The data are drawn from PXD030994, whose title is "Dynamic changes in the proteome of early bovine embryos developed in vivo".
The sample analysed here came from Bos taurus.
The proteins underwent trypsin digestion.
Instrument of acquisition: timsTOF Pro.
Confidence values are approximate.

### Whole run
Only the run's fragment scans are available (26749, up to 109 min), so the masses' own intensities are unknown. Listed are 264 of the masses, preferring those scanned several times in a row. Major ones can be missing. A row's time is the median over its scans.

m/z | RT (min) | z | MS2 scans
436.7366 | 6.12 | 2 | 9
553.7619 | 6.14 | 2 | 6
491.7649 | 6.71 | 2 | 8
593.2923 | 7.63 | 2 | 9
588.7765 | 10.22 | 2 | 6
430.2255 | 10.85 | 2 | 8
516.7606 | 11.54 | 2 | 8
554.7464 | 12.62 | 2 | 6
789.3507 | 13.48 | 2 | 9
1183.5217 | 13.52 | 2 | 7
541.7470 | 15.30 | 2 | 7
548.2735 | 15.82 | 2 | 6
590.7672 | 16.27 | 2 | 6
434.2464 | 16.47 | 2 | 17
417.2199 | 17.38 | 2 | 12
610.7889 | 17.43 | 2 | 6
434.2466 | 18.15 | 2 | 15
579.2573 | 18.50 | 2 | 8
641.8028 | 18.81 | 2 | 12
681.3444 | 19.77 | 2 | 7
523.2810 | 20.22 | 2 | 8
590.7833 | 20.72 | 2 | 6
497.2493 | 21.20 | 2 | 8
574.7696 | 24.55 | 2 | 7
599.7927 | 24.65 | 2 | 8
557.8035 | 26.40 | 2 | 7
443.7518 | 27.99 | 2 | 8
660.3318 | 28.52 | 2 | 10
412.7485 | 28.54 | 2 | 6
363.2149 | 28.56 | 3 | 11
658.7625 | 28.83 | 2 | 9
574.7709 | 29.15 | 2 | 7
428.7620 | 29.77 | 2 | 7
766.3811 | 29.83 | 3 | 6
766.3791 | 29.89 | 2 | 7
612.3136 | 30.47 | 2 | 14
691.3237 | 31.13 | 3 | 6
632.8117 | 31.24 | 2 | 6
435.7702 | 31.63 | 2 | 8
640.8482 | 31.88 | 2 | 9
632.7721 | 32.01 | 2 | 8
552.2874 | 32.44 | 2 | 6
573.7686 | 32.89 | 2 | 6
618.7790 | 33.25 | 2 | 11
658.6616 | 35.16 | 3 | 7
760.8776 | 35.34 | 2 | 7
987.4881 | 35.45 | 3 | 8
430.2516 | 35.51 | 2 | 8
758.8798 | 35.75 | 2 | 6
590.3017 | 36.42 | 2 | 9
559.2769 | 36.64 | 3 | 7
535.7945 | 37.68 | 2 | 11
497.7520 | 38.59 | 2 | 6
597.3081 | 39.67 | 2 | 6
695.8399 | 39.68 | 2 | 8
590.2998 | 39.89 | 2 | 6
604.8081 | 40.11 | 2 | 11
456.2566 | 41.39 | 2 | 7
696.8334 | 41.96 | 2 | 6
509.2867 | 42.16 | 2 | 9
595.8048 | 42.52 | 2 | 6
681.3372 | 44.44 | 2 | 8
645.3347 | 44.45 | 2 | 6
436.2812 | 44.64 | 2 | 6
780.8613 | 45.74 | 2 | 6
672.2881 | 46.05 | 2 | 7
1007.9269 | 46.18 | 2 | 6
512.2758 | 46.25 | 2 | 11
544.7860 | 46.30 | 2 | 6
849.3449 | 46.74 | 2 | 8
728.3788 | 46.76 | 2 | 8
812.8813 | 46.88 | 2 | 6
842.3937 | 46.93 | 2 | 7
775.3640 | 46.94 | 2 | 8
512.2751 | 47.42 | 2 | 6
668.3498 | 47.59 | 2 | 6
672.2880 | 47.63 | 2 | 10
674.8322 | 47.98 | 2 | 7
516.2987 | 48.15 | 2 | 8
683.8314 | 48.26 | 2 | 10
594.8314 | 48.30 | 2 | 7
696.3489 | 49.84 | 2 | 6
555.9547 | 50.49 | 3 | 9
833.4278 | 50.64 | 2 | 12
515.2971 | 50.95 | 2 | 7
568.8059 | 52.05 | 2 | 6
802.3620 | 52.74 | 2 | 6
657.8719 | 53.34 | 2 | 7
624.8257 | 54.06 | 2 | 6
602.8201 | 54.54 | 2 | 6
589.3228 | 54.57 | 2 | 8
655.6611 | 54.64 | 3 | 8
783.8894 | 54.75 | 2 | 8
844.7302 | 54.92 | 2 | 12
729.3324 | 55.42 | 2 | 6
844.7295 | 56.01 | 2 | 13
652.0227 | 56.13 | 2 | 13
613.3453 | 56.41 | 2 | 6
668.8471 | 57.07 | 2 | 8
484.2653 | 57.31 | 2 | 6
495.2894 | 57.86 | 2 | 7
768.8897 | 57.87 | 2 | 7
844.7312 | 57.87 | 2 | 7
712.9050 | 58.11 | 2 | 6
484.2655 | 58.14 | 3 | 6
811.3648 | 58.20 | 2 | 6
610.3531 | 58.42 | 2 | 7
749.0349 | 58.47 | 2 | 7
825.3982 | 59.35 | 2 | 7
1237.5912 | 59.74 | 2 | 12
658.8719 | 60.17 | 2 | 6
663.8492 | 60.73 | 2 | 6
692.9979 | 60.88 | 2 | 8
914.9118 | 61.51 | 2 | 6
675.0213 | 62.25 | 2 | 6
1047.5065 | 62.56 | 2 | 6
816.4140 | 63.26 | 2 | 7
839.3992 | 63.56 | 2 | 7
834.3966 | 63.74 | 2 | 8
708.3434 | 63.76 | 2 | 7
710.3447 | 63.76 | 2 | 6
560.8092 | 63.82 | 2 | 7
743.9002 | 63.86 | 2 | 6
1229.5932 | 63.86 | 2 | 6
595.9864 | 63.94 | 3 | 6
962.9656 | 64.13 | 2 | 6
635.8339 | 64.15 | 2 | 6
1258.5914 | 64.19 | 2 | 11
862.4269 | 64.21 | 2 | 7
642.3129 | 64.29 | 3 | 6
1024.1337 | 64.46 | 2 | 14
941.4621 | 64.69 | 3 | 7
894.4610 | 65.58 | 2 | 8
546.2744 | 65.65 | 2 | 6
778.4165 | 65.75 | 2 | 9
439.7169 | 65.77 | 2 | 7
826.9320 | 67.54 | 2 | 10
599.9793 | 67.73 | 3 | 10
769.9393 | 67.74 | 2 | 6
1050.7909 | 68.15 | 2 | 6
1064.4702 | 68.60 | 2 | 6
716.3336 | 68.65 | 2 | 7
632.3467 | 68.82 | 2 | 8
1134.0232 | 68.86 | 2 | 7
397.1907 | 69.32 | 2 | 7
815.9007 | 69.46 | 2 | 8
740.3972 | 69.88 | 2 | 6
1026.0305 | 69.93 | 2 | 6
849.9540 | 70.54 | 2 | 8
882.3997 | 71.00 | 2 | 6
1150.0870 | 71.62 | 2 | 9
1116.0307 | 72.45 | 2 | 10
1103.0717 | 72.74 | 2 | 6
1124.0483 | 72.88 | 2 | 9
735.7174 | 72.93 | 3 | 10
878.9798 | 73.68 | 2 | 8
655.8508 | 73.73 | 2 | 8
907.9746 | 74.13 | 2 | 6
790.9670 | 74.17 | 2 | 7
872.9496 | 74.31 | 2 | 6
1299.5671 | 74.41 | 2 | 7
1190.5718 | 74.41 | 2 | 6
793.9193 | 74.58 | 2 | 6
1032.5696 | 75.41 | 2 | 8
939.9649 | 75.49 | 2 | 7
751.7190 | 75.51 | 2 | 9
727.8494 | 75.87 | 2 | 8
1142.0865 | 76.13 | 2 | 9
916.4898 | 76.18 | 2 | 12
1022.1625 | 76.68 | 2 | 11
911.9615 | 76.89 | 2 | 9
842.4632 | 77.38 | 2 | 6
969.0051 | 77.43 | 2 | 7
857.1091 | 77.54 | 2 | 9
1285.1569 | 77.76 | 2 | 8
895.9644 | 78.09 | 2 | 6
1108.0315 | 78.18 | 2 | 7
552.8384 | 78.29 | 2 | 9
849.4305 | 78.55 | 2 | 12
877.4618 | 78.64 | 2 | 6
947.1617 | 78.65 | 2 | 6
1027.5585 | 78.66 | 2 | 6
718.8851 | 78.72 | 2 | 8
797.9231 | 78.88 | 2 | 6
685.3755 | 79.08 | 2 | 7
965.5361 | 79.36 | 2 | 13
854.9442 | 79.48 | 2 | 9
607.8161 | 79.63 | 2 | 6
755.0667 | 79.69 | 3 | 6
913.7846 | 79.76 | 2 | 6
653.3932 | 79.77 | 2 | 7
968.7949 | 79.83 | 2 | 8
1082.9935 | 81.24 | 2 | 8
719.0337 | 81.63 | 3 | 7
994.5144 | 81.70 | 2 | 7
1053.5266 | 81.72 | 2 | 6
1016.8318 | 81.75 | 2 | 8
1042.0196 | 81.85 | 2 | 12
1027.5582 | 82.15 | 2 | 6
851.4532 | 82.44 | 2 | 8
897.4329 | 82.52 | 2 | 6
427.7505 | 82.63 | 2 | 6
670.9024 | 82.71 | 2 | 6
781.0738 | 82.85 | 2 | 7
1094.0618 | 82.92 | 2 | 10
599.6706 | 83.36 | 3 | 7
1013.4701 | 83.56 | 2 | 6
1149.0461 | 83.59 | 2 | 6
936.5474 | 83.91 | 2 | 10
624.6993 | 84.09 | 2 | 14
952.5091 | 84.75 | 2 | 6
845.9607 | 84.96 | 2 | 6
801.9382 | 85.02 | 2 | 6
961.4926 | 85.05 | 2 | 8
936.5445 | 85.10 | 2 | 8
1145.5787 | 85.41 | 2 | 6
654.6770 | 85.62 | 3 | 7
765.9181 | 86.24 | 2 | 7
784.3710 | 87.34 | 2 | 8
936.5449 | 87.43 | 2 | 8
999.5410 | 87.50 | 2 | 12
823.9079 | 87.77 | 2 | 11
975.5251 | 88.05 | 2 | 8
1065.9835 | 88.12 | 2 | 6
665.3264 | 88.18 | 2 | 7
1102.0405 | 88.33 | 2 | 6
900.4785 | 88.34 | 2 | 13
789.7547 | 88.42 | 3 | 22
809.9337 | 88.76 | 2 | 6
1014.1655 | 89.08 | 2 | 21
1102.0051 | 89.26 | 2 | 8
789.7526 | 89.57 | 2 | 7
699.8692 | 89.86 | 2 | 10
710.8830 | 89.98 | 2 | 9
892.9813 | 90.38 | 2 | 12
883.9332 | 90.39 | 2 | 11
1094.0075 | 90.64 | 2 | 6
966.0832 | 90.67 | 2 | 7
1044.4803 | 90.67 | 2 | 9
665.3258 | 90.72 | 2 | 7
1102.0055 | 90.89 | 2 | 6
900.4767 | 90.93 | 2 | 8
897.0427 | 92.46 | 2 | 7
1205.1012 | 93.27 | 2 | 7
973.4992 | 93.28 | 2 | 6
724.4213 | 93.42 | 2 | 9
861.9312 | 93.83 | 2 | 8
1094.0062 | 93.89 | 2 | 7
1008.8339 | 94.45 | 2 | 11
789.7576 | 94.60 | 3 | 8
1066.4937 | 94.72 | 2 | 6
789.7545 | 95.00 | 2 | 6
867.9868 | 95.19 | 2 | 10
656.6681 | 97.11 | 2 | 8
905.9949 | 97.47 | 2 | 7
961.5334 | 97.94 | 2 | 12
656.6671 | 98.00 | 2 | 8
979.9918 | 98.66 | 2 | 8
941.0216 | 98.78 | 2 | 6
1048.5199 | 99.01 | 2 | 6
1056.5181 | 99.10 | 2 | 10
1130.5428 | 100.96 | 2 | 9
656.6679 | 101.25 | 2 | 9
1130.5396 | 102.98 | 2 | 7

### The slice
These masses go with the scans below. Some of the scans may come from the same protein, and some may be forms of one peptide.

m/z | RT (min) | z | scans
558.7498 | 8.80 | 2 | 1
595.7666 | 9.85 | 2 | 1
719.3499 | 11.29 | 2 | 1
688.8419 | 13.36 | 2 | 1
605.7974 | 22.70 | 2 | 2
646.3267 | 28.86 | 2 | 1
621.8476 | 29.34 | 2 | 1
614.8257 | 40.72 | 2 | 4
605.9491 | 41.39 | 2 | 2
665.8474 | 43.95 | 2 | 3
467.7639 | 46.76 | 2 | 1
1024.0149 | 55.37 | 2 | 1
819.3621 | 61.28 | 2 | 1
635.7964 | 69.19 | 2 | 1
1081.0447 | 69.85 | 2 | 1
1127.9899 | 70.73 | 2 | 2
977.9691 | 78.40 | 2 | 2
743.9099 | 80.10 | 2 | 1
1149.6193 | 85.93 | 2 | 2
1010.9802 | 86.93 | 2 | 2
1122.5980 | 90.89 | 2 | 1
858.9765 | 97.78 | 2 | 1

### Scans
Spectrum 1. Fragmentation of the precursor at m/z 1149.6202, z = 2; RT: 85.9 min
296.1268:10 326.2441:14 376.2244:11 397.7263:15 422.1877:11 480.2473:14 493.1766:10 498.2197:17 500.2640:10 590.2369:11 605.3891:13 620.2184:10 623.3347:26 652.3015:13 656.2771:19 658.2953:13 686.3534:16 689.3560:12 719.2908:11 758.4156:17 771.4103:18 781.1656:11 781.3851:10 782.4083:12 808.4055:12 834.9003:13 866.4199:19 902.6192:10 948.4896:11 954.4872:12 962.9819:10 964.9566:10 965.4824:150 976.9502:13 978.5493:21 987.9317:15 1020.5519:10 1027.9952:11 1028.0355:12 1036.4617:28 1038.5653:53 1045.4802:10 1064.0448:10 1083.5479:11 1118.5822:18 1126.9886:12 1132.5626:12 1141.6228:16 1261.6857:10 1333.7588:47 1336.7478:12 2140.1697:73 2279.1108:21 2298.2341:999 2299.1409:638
First choice: ASPSPTDPIVPVVPIGPPPTGFR
Conf.: high, 90%
Source protein: Pyruvate carboxylase, mitochondrial (PC, Q29RK2)
Peaks accounted for: y4 (480.2473); b7 (656.2771); y7 (771.4103); b9 (866.4199); b10 (965.4824); y19++ (978.5493); y10-H2O (1020.5519); y10 (1038.5653); y13 (1333.7588); y21 (2140.1697); precursor (2298.2341)

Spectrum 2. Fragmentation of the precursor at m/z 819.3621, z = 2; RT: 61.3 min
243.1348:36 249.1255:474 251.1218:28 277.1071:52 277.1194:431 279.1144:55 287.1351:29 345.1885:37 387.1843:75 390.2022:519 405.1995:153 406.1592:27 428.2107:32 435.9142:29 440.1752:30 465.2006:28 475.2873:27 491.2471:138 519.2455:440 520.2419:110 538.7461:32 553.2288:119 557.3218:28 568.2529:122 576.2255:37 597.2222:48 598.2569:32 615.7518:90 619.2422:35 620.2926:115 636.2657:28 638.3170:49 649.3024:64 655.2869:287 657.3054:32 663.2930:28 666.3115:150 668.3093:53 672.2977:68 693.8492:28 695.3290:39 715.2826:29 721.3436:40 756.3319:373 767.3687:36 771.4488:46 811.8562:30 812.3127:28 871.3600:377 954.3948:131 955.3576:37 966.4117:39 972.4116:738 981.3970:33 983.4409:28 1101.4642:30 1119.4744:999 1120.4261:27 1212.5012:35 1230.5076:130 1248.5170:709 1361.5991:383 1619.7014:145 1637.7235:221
First choice: M(+31.99)LLEFTDTSYEEK
Conf.: high, 90%
Source protein: Glutathione S-transferase (GSTM3, Q2KIV8)
Peaks accounted for: a2 (249.1255); b2 (277.1194); y3-H2O (387.1843); b3 (390.2022); y3 (405.1995); a4 (491.2471); b4 (519.2455); y4 (568.2529); y10-H2O++ (615.7518); a5 (638.3170); y5 (655.2869); b5 (666.3115); y11-H2O++ (672.2977); y6 (756.3319); y7 (871.3600); y8-H2O (954.3948); y8 (972.4116); b8 (983.4409); y9-H2O (1101.4642); y9 (1119.4744); y10-H2O (1230.5076); y10 (1248.5170); y11 (1361.5991)

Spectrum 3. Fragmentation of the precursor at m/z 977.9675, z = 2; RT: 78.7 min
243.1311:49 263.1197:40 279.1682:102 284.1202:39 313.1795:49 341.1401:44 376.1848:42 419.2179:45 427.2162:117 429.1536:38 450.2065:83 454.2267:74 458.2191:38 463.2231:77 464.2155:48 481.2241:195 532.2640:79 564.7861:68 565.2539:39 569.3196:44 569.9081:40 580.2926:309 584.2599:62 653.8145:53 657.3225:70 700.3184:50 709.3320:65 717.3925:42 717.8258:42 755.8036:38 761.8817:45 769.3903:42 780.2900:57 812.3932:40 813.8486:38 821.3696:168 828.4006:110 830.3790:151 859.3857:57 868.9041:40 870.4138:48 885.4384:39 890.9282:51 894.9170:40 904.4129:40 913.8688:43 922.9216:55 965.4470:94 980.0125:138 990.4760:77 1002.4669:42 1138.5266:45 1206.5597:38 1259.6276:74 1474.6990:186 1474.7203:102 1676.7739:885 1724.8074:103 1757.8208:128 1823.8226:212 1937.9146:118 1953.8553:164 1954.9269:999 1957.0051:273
First choice: LETTSSAQFSHSVVSDFL
Conf.: high, 90%
Source protein: Alpha-galactosidase (GLA, E1B725)
Peaks accounted for: b2 (243.1311); y2 (279.1682); y3-H2O (376.1848); b4-H2O (427.2162); y4 (481.2241); b5 (532.2640); y5 (580.2926); b16-NH3++ (830.3790); y8-H2O (885.4384); b9 (965.4470); y9 (990.4760); b14 (1474.7203); b16 (1676.7739); b17 (1823.8226); precursor (1954.9269)

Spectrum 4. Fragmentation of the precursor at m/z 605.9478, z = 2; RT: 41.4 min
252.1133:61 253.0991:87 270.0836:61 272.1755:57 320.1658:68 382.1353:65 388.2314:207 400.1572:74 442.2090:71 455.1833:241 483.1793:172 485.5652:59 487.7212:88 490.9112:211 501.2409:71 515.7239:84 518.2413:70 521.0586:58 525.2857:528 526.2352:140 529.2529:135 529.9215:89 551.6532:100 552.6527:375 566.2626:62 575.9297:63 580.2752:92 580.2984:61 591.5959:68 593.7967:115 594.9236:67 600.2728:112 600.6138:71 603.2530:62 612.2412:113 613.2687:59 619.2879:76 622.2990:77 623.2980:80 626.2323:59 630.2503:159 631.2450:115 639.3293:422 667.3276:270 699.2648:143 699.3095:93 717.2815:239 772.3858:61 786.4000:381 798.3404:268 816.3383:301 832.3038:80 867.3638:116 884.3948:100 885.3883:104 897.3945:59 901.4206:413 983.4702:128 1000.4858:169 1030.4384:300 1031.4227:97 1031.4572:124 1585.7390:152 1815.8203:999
First choice: unidentified

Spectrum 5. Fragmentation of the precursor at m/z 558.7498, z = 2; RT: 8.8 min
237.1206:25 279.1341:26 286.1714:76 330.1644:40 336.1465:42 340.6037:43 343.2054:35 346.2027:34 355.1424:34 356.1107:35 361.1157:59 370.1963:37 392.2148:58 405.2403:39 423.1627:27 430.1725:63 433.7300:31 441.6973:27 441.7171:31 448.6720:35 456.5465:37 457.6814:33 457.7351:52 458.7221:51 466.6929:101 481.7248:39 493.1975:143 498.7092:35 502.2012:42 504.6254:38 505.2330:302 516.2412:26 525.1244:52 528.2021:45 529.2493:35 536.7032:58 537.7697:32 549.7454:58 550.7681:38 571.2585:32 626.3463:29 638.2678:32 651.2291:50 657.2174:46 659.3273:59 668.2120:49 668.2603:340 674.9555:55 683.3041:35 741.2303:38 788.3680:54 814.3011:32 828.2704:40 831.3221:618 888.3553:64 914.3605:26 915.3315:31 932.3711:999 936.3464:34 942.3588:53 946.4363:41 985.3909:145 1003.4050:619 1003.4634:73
First choice: IATYM(+31.99)QSDR
Conf.: high, 90%
Source protein: Glutathione S-transferase (GSTM3, Q2KIV8)
Peaks accounted for: b3 (286.1714); y7-H2O++ (457.6814); y7++ (466.6929); y8-H2O++ (493.1975); y8++ (502.2012); y4 (505.2330); precursor-H2O++ (549.7454); y5-NH3 (651.2291); y5 (668.2603); y6-NH3 (814.3011); y6 (831.3221); y7-H2O (914.3605); y7-NH3 (915.3315); y7 (932.3711); y8-H2O (985.3909); y8 (1003.4050)

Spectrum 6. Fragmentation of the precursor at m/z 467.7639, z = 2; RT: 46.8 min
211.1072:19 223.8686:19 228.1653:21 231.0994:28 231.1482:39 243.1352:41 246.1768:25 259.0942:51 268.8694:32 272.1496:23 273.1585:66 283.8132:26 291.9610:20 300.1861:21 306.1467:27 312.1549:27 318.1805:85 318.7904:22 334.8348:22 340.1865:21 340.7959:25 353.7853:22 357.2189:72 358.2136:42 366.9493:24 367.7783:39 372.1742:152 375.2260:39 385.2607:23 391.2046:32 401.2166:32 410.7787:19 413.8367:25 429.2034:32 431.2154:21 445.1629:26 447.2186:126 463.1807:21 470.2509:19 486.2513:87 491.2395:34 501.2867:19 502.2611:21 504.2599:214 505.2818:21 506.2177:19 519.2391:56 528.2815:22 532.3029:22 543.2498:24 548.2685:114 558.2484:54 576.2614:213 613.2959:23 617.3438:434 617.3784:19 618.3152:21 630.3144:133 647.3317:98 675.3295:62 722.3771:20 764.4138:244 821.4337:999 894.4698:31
First choice: IEGFEVLK
Conf.: high, 95%
Source protein: Protein phosphatase 1 regulatory subunit 7 (PPP1R7, Q3T0W4)
Peaks accounted for: b2 (243.1352); b4 (447.2186); int(EGFE) (463.1807); a5 (548.2685); b5-H2O (558.2484); b5 (576.2614); a6 (647.3317); b6 (675.3295); y7 (821.4337)

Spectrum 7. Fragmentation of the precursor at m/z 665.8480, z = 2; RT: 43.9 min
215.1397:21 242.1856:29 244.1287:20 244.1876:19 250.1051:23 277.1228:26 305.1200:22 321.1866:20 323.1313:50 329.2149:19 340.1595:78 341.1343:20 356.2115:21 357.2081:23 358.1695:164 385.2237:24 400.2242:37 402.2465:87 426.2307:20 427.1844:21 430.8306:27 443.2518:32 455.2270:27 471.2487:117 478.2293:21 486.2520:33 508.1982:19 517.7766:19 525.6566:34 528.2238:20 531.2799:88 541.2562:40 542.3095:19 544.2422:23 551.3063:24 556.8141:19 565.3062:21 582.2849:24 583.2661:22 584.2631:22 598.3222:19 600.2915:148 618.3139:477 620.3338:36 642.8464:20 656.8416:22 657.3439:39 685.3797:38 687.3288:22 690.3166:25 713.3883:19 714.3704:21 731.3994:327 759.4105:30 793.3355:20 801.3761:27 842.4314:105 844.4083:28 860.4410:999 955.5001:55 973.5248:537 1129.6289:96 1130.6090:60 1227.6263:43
First choice: IAQSAELADREK
Conf.: high, 90%
Source protein: Microtubule actin crosslinking factor 1 (MACF1, A0AAA9T0L5)
Peaks accounted for: int(AQSA) (358.1695); b4 (400.2242); b5 (471.2487); b6-H2O (582.2849); b6-NH3 (583.2661); b6 (600.2915); y5 (618.3139); precursor-H2O++ (656.8416); precursor-NH3++ (657.3439); a7 (685.3797); b7 (713.3883); y6-NH3 (714.3704); y6 (731.3994); y7-H2O (842.4314); y7 (860.4410)

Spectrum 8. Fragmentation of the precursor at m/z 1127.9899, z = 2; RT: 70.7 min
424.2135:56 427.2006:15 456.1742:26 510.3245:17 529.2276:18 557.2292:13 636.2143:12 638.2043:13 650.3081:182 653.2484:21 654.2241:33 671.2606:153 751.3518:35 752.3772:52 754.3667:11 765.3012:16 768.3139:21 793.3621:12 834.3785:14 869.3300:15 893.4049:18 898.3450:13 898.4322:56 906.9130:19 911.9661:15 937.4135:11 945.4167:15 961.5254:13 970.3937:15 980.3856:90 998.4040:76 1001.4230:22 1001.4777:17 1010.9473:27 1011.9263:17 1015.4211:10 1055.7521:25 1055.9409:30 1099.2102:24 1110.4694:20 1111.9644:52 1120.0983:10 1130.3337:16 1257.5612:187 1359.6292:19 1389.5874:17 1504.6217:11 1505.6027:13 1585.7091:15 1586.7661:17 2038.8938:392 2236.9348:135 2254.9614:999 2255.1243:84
First choice: DTPENNPETPFDFTPENYK
Conf.: very high, 99%
Source protein: NADH dehydrogenase [ubiquinone] flavoprotein 2, mitochondrial (NDUFV2, P04394)
Peaks accounted for: y3 (424.2135); a5 (529.2276); b5 (557.2292); y5 (650.3081); b6-H2O (653.2484); b6-NH3 (654.2241); b6 (671.2606); y6 (751.3518); b7 (768.3139); y7 (898.4322); y15++ (906.9130); b9-H2O (980.3856); b9 (998.4040); y17-H2O++ (1010.9473); y10 (1257.5612); b13 (1504.6217); y17 (2038.8938); precursor (2254.9614)

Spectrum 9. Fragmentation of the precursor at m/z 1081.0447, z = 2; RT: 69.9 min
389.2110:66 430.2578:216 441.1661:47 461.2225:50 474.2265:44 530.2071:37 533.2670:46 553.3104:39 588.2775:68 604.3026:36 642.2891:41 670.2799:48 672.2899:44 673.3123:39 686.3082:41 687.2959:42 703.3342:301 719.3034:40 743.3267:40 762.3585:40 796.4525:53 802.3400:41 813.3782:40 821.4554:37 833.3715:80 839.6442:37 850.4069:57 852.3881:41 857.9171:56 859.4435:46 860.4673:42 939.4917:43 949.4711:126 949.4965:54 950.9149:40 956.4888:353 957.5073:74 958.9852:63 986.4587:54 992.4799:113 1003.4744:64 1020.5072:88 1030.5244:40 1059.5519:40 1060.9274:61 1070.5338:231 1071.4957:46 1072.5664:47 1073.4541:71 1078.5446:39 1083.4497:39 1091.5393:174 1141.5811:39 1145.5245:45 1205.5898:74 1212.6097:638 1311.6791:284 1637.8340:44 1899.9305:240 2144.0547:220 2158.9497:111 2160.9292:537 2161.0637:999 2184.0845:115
First choice: FIQENAFVAANPNDSLPSVK
Conf.: high, 90%
Source protein: Uridine 5'-monophosphate synthase (UMPS, P31754)
Peaks accounted for: b3 (389.2110); y4 (430.2578); int(NPND) (441.1661); b6-NH3 (686.3082); b6 (703.3342); b7-NH3 (833.3715); b7 (850.4069); y8 (859.4435); b8 (949.4711); y9 (956.4888); b9-NH3 (1003.4744); b9 (1020.5072); y10 (1070.5338); b10 (1091.5393); y11 (1141.5811); b11 (1205.5898); y12 (1212.6097); y13 (1311.6791); precursor (2161.0637)

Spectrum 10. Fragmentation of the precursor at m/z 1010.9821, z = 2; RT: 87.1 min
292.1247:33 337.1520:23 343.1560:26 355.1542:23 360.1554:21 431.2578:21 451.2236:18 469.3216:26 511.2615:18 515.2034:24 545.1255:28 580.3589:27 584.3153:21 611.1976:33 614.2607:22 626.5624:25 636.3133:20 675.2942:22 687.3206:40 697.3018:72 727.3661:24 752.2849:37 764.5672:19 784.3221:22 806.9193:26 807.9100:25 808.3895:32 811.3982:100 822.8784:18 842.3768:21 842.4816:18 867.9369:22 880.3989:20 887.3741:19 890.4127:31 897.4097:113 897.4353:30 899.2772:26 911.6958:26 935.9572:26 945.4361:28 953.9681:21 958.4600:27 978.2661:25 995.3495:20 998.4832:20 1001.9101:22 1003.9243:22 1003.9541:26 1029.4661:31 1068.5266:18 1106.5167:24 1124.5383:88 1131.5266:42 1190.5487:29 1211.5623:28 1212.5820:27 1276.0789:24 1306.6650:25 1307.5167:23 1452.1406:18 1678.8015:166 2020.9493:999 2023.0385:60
First choice: NLDPEQLSQVLDAM(+15.99)FER
Conf.: very high, 99%
Source protein: cAMP-dependent protein kinase type II-alpha regulatory subunit (PRKAR2A, P00515)
Peaks accounted for: b3 (343.1560); y3 (451.2236); b6 (697.3018); y6 (784.3221); b8-NH3 (880.3989); y7 (897.4097); b8 (897.4353); y16-NH3++ (945.4361); y16++ (953.9681); y9-H2O (1106.5167); b10 (1124.5383); y10 (1211.5623); y11-H2O (1306.6650); y14 (1678.8015); precursor (2020.9493)

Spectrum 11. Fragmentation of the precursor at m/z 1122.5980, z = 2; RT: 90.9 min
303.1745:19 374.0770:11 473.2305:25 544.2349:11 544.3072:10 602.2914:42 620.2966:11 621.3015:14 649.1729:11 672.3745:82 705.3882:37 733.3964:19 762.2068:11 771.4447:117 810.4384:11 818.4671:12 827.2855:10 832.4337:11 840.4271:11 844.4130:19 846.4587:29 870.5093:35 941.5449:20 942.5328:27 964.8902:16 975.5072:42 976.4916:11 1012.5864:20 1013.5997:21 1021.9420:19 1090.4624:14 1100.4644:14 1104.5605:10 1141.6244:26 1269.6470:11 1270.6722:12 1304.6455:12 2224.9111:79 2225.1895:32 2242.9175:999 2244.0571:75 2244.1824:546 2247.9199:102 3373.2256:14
First choice: GAGSSIFILEQEAAVVQQIQR
Conf.: very high, 99%
Source protein: Alpha-L-iduronidase (IDUA, E1BDR2)
Peaks accounted for: y2 (303.1745); b6 (473.2305); y4 (544.3072); b7-H2O (602.2914); b7 (620.2966); y5 (672.3745); a8 (705.3882); b8 (733.3964); y6 (771.4447); a9 (818.4671); b9 (846.4587); y7 (870.5093); y8 (941.5449); b10 (975.5072); y9 (1012.5864); y10 (1141.6244); precursor (2244.1824)

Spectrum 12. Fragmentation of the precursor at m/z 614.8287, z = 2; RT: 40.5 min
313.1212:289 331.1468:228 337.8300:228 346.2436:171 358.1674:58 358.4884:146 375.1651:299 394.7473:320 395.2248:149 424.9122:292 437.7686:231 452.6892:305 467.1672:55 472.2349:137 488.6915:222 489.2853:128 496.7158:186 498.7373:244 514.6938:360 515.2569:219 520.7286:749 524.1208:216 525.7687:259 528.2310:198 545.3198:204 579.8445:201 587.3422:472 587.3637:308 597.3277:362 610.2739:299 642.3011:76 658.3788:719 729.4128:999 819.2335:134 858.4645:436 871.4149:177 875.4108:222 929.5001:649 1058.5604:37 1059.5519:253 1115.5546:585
First choice: IGEAEAAVIEAR
Conf.: very high, 99%
Source protein: Flotillin-2 (FLOT2, A6QLR4)
Peaks accounted for: y3-NH3 (358.1674); y5 (587.3422); b7 (642.3011); y6 (658.3788); y7 (729.4128); y8 (858.4645); y9 (929.5001); y11 (1115.5546)

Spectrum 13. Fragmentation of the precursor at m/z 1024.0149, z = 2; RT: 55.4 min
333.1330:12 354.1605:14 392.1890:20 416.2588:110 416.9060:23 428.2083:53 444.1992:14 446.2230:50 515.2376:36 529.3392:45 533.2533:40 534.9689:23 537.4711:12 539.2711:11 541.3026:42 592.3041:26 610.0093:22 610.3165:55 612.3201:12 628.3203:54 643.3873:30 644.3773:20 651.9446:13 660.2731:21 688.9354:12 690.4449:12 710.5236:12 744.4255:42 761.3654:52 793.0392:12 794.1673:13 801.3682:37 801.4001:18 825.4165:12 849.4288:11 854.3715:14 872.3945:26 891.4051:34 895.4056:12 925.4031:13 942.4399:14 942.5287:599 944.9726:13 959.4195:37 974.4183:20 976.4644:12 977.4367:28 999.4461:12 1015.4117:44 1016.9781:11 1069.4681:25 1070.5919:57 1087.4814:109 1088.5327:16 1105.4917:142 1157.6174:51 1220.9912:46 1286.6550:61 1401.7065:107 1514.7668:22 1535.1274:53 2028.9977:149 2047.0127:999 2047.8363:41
First choice: ASSSISIDESQPTTNIQIR
Conf.: very high, 99%
Source protein: NSFL1 cofactor p47 (NSFL1C, Q3SZC4)
Peaks accounted for: b4 (333.1330); y3 (416.2588); b5-H2O (428.2083); b5 (446.2230); b6-H2O (515.2376); y4 (529.3392); b6 (533.2533); b7-H2O (628.3203); y5 (643.3873); y6 (744.4255); b8 (761.3654); y14++ (801.4001); y15-NH3++ (849.4288); b9-H2O (872.3945); y8 (942.5287); y17++ (944.9726); b10-H2O (959.4195); b10 (977.4367); y9 (1070.5919); b11-H2O (1087.4814); b11 (1105.4917); y10 (1157.6174); y11 (1286.6550); y12 (1401.7065); y13 (1514.7668); precursor (2047.0127)

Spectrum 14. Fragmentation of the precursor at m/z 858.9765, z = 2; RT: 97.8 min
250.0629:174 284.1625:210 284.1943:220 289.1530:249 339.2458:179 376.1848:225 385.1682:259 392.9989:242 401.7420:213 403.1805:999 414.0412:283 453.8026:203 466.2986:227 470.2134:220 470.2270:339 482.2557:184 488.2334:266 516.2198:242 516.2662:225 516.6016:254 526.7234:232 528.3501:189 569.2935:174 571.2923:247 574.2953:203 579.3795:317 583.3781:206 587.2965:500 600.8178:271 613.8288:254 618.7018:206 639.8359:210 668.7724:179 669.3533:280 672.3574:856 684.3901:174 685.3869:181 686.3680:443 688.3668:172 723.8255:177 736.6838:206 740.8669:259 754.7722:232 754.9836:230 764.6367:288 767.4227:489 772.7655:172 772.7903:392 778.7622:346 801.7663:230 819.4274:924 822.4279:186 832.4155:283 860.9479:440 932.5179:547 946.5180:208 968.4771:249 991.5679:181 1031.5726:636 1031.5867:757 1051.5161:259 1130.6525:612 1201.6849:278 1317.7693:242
First choice: TVSDLAVVLFET(-18.01)ATLR
Conf.: very low, 15%
Other contenders: TVSDLAVVLFETAT(-18.01)LR - very low, 15%; TVSDLAVVLFE(-18.01)TATLR - very low, 10%
Same sequence; the site is what is uncertain.
Source protein: Endoplasmin (HSP90B1, Q95M18), if the peptide is right
Peaks accounted for (best match): int(LAV) (284.1943); b4-H2O (385.1682); b4 (403.1805); b5 (516.2662); b6-H2O (569.2935); b6 (587.2965); y6 (672.3574); b7 (686.3680); b8-H2O (767.4227); y7 (819.4274); y8 (932.5179); y9 (1031.5867); y10 (1130.6525); y11 (1201.6849)

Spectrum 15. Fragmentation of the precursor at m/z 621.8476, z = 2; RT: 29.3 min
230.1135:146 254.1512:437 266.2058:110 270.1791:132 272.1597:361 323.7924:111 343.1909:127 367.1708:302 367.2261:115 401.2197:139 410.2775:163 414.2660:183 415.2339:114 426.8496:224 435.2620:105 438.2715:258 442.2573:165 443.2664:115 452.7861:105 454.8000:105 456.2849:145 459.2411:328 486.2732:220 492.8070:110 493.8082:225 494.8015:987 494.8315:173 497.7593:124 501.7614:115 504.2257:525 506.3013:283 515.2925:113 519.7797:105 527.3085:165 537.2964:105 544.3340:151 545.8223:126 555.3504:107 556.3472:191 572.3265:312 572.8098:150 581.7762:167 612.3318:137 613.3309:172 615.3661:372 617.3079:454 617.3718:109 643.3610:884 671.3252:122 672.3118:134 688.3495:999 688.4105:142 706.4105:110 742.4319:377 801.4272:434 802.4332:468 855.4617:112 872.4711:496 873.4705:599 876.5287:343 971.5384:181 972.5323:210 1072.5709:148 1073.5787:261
First choice: TVAVASAQRSPR
Conf.: high, 90%
Source protein: Voltage-dependent L-type calcium channel subunit alpha (CACNA1F, E1B9S9)
Peaks accounted for: int(ASA) (230.1135); b3-H2O (254.1512); int(VAV) (270.1791); b3 (272.1597); y7++ (401.2197); b5 (442.2573); b10++ (486.2732); precursor-NH3++ (613.3309); y5 (643.3610); y7 (801.4272); y8 (872.4711); b10 (971.5384)

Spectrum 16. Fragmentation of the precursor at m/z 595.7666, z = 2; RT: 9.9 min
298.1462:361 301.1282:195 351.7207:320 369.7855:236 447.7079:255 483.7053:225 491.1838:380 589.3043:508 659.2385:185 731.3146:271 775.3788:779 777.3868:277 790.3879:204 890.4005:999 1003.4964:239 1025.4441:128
First choice: YHDWGATNAR
Conf.: high, 90%
Source protein: Gamma-crystallin F (CRYGF, P23005)
Peaks accounted for: b2 (301.1282); y6 (589.3043); y7 (775.3788); y8 (890.4005)

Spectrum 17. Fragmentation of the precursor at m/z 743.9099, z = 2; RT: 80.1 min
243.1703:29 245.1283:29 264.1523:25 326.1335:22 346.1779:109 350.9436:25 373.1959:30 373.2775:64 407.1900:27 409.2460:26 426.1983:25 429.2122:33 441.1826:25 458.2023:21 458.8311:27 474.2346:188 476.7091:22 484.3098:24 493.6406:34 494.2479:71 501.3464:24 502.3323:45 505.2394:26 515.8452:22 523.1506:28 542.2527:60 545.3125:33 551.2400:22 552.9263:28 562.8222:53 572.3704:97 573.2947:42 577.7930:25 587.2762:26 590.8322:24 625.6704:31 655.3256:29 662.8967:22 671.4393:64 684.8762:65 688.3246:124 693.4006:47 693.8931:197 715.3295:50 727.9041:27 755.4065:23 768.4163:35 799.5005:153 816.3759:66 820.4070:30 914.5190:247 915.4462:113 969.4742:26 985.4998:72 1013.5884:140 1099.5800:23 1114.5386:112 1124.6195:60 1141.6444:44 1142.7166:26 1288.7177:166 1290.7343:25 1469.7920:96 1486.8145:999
First choice: TPFQVDQVAQLLK
Conf.: very high, 99%
Source protein: m7GpppX diphosphatase (DCPS, Q8MJJ7)
Peaks accounted for: y2-NH3 (243.1703); int(PF) (245.1283); b3 (346.1779); y3 (373.2775); b4 (474.2346); y4-NH3 (484.3098); y10-NH3++ (562.8222); y5 (572.3704); b5 (573.2947); int(PFQVD) (587.2762); y6 (671.4393); y12-NH3++ (684.8762); b6 (688.3246); y12++ (693.4006); int(PFQVDQ) (715.3295); y7 (799.5005); b7 (816.3759); y8 (914.5190); b8 (915.4462); b9-NH3 (969.4742); y9 (1013.5884); b10 (1114.5386); y10-NH3 (1124.6195); y10 (1141.6444); y11 (1288.7177); precursor (1486.8145)

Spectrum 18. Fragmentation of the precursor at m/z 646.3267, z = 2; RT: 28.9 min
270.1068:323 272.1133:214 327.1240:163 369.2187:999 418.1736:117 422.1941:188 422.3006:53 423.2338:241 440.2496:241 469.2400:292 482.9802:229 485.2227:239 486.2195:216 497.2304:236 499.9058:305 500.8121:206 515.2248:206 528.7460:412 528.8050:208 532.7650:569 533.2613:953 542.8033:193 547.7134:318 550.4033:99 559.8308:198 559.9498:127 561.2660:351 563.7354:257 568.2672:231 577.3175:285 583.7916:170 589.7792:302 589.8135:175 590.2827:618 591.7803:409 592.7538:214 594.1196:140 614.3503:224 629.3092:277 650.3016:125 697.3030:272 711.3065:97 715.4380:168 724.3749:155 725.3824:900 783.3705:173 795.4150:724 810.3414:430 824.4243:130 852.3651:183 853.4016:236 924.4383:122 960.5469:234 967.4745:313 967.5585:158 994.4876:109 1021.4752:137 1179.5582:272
First choice: LGGPGDAFHAPPR
Conf.: very high, 99%
Source protein: Alpha-L-iduronidase (IDUA, E1BDR2)
Peaks accounted for: int(PGD) (270.1068); int(GPGD) (327.1240); y3 (369.2187); y4-NH3 (423.2338); y4 (440.2496); b6 (497.2304); y10++ (532.7650); y11++ (561.2660); b7 (568.2672); y5 (577.3175); y12++ (589.7792); y6 (724.3749); y7 (795.4150); y9 (967.4745)

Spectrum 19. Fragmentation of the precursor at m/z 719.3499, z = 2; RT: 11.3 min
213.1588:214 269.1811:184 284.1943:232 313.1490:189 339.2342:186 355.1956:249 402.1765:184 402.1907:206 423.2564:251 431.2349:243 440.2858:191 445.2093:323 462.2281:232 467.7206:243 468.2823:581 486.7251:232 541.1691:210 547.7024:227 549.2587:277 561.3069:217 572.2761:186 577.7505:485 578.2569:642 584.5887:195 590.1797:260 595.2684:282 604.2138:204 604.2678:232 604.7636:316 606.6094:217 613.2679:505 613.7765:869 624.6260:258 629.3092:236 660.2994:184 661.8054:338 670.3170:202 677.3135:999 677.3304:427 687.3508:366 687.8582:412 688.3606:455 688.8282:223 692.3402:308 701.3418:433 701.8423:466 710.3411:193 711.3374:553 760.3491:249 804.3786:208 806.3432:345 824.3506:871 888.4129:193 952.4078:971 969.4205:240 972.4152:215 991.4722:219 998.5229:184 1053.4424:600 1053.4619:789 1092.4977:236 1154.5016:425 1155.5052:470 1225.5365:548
First choice: VLATTQM(+15.99)QSTDAR
Conf.: very high, 99%
Source protein: Aminopeptidase N (ANPEP, P79098)
Peaks accounted for: b2 (213.1588); b3 (284.1943); y4 (462.2281); b5-H2O (468.2823); y5 (549.2587); y10++ (577.7505); y10++ 13C (578.2569); y11-H2O++ (604.2678); y11-NH3++ (604.7636); y11++ (613.2679); y6 (677.3135); precursor-CH4SO++ (687.3508); precursor-CH4SO++ 13C (687.8582); precursor-CH4SO++ 13C2 (688.3606); precursor-H2O++ (710.3411); y7-CH4SO (760.3491); y7-H2O (806.3432); y7 (824.3506); y8-CH4SO (888.4129); y8 (952.4078); y9 (1053.4619); y10 (1154.5016); y10 13C (1155.5052); y11 (1225.5365)

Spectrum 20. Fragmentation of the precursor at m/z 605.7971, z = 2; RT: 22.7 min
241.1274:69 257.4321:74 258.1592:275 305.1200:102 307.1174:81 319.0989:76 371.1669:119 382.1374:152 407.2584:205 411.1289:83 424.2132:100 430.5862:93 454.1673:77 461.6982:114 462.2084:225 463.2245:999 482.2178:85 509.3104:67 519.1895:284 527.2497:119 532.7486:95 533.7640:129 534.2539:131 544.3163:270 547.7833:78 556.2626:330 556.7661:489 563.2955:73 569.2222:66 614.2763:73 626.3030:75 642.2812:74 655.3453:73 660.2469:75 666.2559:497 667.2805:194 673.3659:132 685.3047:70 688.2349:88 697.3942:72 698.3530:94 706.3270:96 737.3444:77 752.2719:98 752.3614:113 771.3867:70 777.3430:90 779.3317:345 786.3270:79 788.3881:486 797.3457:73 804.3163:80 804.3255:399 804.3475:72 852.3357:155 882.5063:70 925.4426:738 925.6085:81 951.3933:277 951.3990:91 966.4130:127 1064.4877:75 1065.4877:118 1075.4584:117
First choice: VWHDEHFIK
Conf.: very high, 99%
Source protein: Transferrin receptor protein 1 (TFRC, A0AAA9U1C1)
Peaks accounted for: a2 (258.1592); y3 (407.2584); y7++ (463.2245); int(HDEH) (519.1895); b8++ (532.7486); y4 (544.3163); y8++ (556.2626); y5-H2O (655.3453); b5 (667.2805); y5 (673.3659); b6-H2O (786.3270); y6 (788.3881); b6 (804.3475); y7 (925.4426); b7 (951.3990); b8 (1064.4877)

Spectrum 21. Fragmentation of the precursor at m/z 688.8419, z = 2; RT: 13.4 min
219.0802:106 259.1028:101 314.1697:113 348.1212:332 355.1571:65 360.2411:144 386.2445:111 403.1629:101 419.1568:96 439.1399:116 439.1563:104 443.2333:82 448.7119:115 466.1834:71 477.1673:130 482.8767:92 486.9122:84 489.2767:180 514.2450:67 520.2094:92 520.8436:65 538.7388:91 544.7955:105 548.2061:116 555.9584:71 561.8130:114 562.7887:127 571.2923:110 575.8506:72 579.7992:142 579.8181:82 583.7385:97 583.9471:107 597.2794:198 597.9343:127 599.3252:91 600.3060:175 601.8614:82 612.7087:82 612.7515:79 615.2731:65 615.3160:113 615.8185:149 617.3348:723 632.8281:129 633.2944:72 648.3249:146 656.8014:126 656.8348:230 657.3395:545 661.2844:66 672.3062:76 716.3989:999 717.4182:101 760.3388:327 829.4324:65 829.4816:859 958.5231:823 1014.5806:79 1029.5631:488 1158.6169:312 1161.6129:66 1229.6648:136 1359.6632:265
First choice: M(+15.99)AEATPPRGKM(+15.99)R
Conf.: high, 90%
Source protein: MCF.2 cell line derived transforming sequence (MCF2, A0A3Q1MJB9)
Peaks accounted for: b2 (219.0802); b3 (348.1212); b4 (419.1568); b5 (520.2094); y10-NH3++ (571.2923); y10++ (579.7992); y11++ (615.3160); y11++ 13C (615.8185); y8 (958.5231); y9 (1029.5631); y10 (1158.6169); y11 (1229.6648)

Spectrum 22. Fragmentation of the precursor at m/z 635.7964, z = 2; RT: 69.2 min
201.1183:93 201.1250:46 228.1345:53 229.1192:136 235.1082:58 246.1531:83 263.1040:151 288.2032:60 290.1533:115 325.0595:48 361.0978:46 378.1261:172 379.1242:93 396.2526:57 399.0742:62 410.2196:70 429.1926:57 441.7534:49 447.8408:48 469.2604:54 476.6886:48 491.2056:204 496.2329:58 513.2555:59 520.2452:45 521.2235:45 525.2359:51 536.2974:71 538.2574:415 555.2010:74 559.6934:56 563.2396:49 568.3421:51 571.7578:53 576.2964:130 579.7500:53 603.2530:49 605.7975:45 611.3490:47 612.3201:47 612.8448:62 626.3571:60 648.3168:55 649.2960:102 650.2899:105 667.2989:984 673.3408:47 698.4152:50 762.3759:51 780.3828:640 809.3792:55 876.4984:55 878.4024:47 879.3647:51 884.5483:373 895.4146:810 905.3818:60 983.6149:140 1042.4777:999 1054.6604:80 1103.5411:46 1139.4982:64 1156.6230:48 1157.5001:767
First choice: IDFDLEEYAR
Conf.: very high, 99%
Source protein: Cytosolic non-specific dipeptidase (CNDP2, Q3ZC84)
Peaks accounted for: a2 (201.1250); b2 (229.1192); y2 (246.1531); int(DFD) (378.1261); b4 (491.2056); y4-H2O (520.2452); y4-NH3 (521.2235); y4 (538.2574); y5-H2O (649.2960); y5 (667.2989); y6-H2O (762.3759); y6 (780.3828); y7 (895.4146); y8 (1042.4777); y9-H2O (1139.4982); y9 (1157.5001)

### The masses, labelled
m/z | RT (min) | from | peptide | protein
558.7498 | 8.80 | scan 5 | IATYM(+31.99)QSDR | GSTM3
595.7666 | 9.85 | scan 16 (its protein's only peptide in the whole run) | YHDWGATNAR | CRYGF (rests on one peptide)
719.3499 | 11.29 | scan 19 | VLATTQM(+15.99)QSTDAR | ANPEP
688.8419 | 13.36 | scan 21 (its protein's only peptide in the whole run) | M(+15.99)AEATPPRGKM(+15.99)R | MCF2 (rests on one peptide)
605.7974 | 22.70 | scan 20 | VWHDEHFIK | TFRC
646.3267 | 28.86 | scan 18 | LGGPGDAFHAPPR | IDUA
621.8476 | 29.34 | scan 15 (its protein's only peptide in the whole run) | TVAVASAQRSPR | CACNA1F (rests on one peptide)
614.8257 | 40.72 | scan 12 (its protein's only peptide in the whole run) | IGEAEAAVIEAR | FLOT2 (rests on one peptide)
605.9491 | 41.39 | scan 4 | unknown | -
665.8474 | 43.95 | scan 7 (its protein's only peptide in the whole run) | IAQSAELADREK | MACF1 (rests on one peptide)
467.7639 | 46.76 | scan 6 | IEGFEVLK | PPP1R7
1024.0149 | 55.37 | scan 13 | ASSSISIDESQPTTNIQIR | NSFL1C
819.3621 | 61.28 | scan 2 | M(+31.99)LLEFTDTSYEEK | GSTM3
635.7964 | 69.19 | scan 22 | IDFDLEEYAR | CNDP2
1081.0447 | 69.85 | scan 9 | FIQENAFVAANPNDSLPSVK | UMPS
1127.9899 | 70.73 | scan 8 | DTPENNPETPFDFTPENYK | NDUFV2
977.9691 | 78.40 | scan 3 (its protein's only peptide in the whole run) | LETTSSAQFSHSVVSDFL | GLA (rests on one peptide)
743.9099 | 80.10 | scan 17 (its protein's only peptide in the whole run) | TPFQVDQVAQLLK | DCPS (rests on one peptide)
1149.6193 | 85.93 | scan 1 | ASPSPTDPIVPVVPIGPPPTGFR | PC
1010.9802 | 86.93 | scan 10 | NLDPEQLSQVLDAM(+15.99)FER | PRKAR2A
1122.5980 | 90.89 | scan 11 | GAGSSIFILEQEAAVVQQIQR | IDUA
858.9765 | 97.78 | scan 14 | TVSDLAVVLFET(-18.01)ATLR (only a guess) | HSP90B1, if the peptide is right

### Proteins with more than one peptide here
- Scans 2 and 5: 2 peptides of Glutathione S-transferase (GSTM3, Q2KIV8). These scans cover residues 23-35 and 198-206 of its 225 residues.
- Scans 11 and 18: 2 peptides of Alpha-L-iduronidase (IDUA, E1BDR2). These scans cover residues 217-229 and 264-284 of its 651 residues.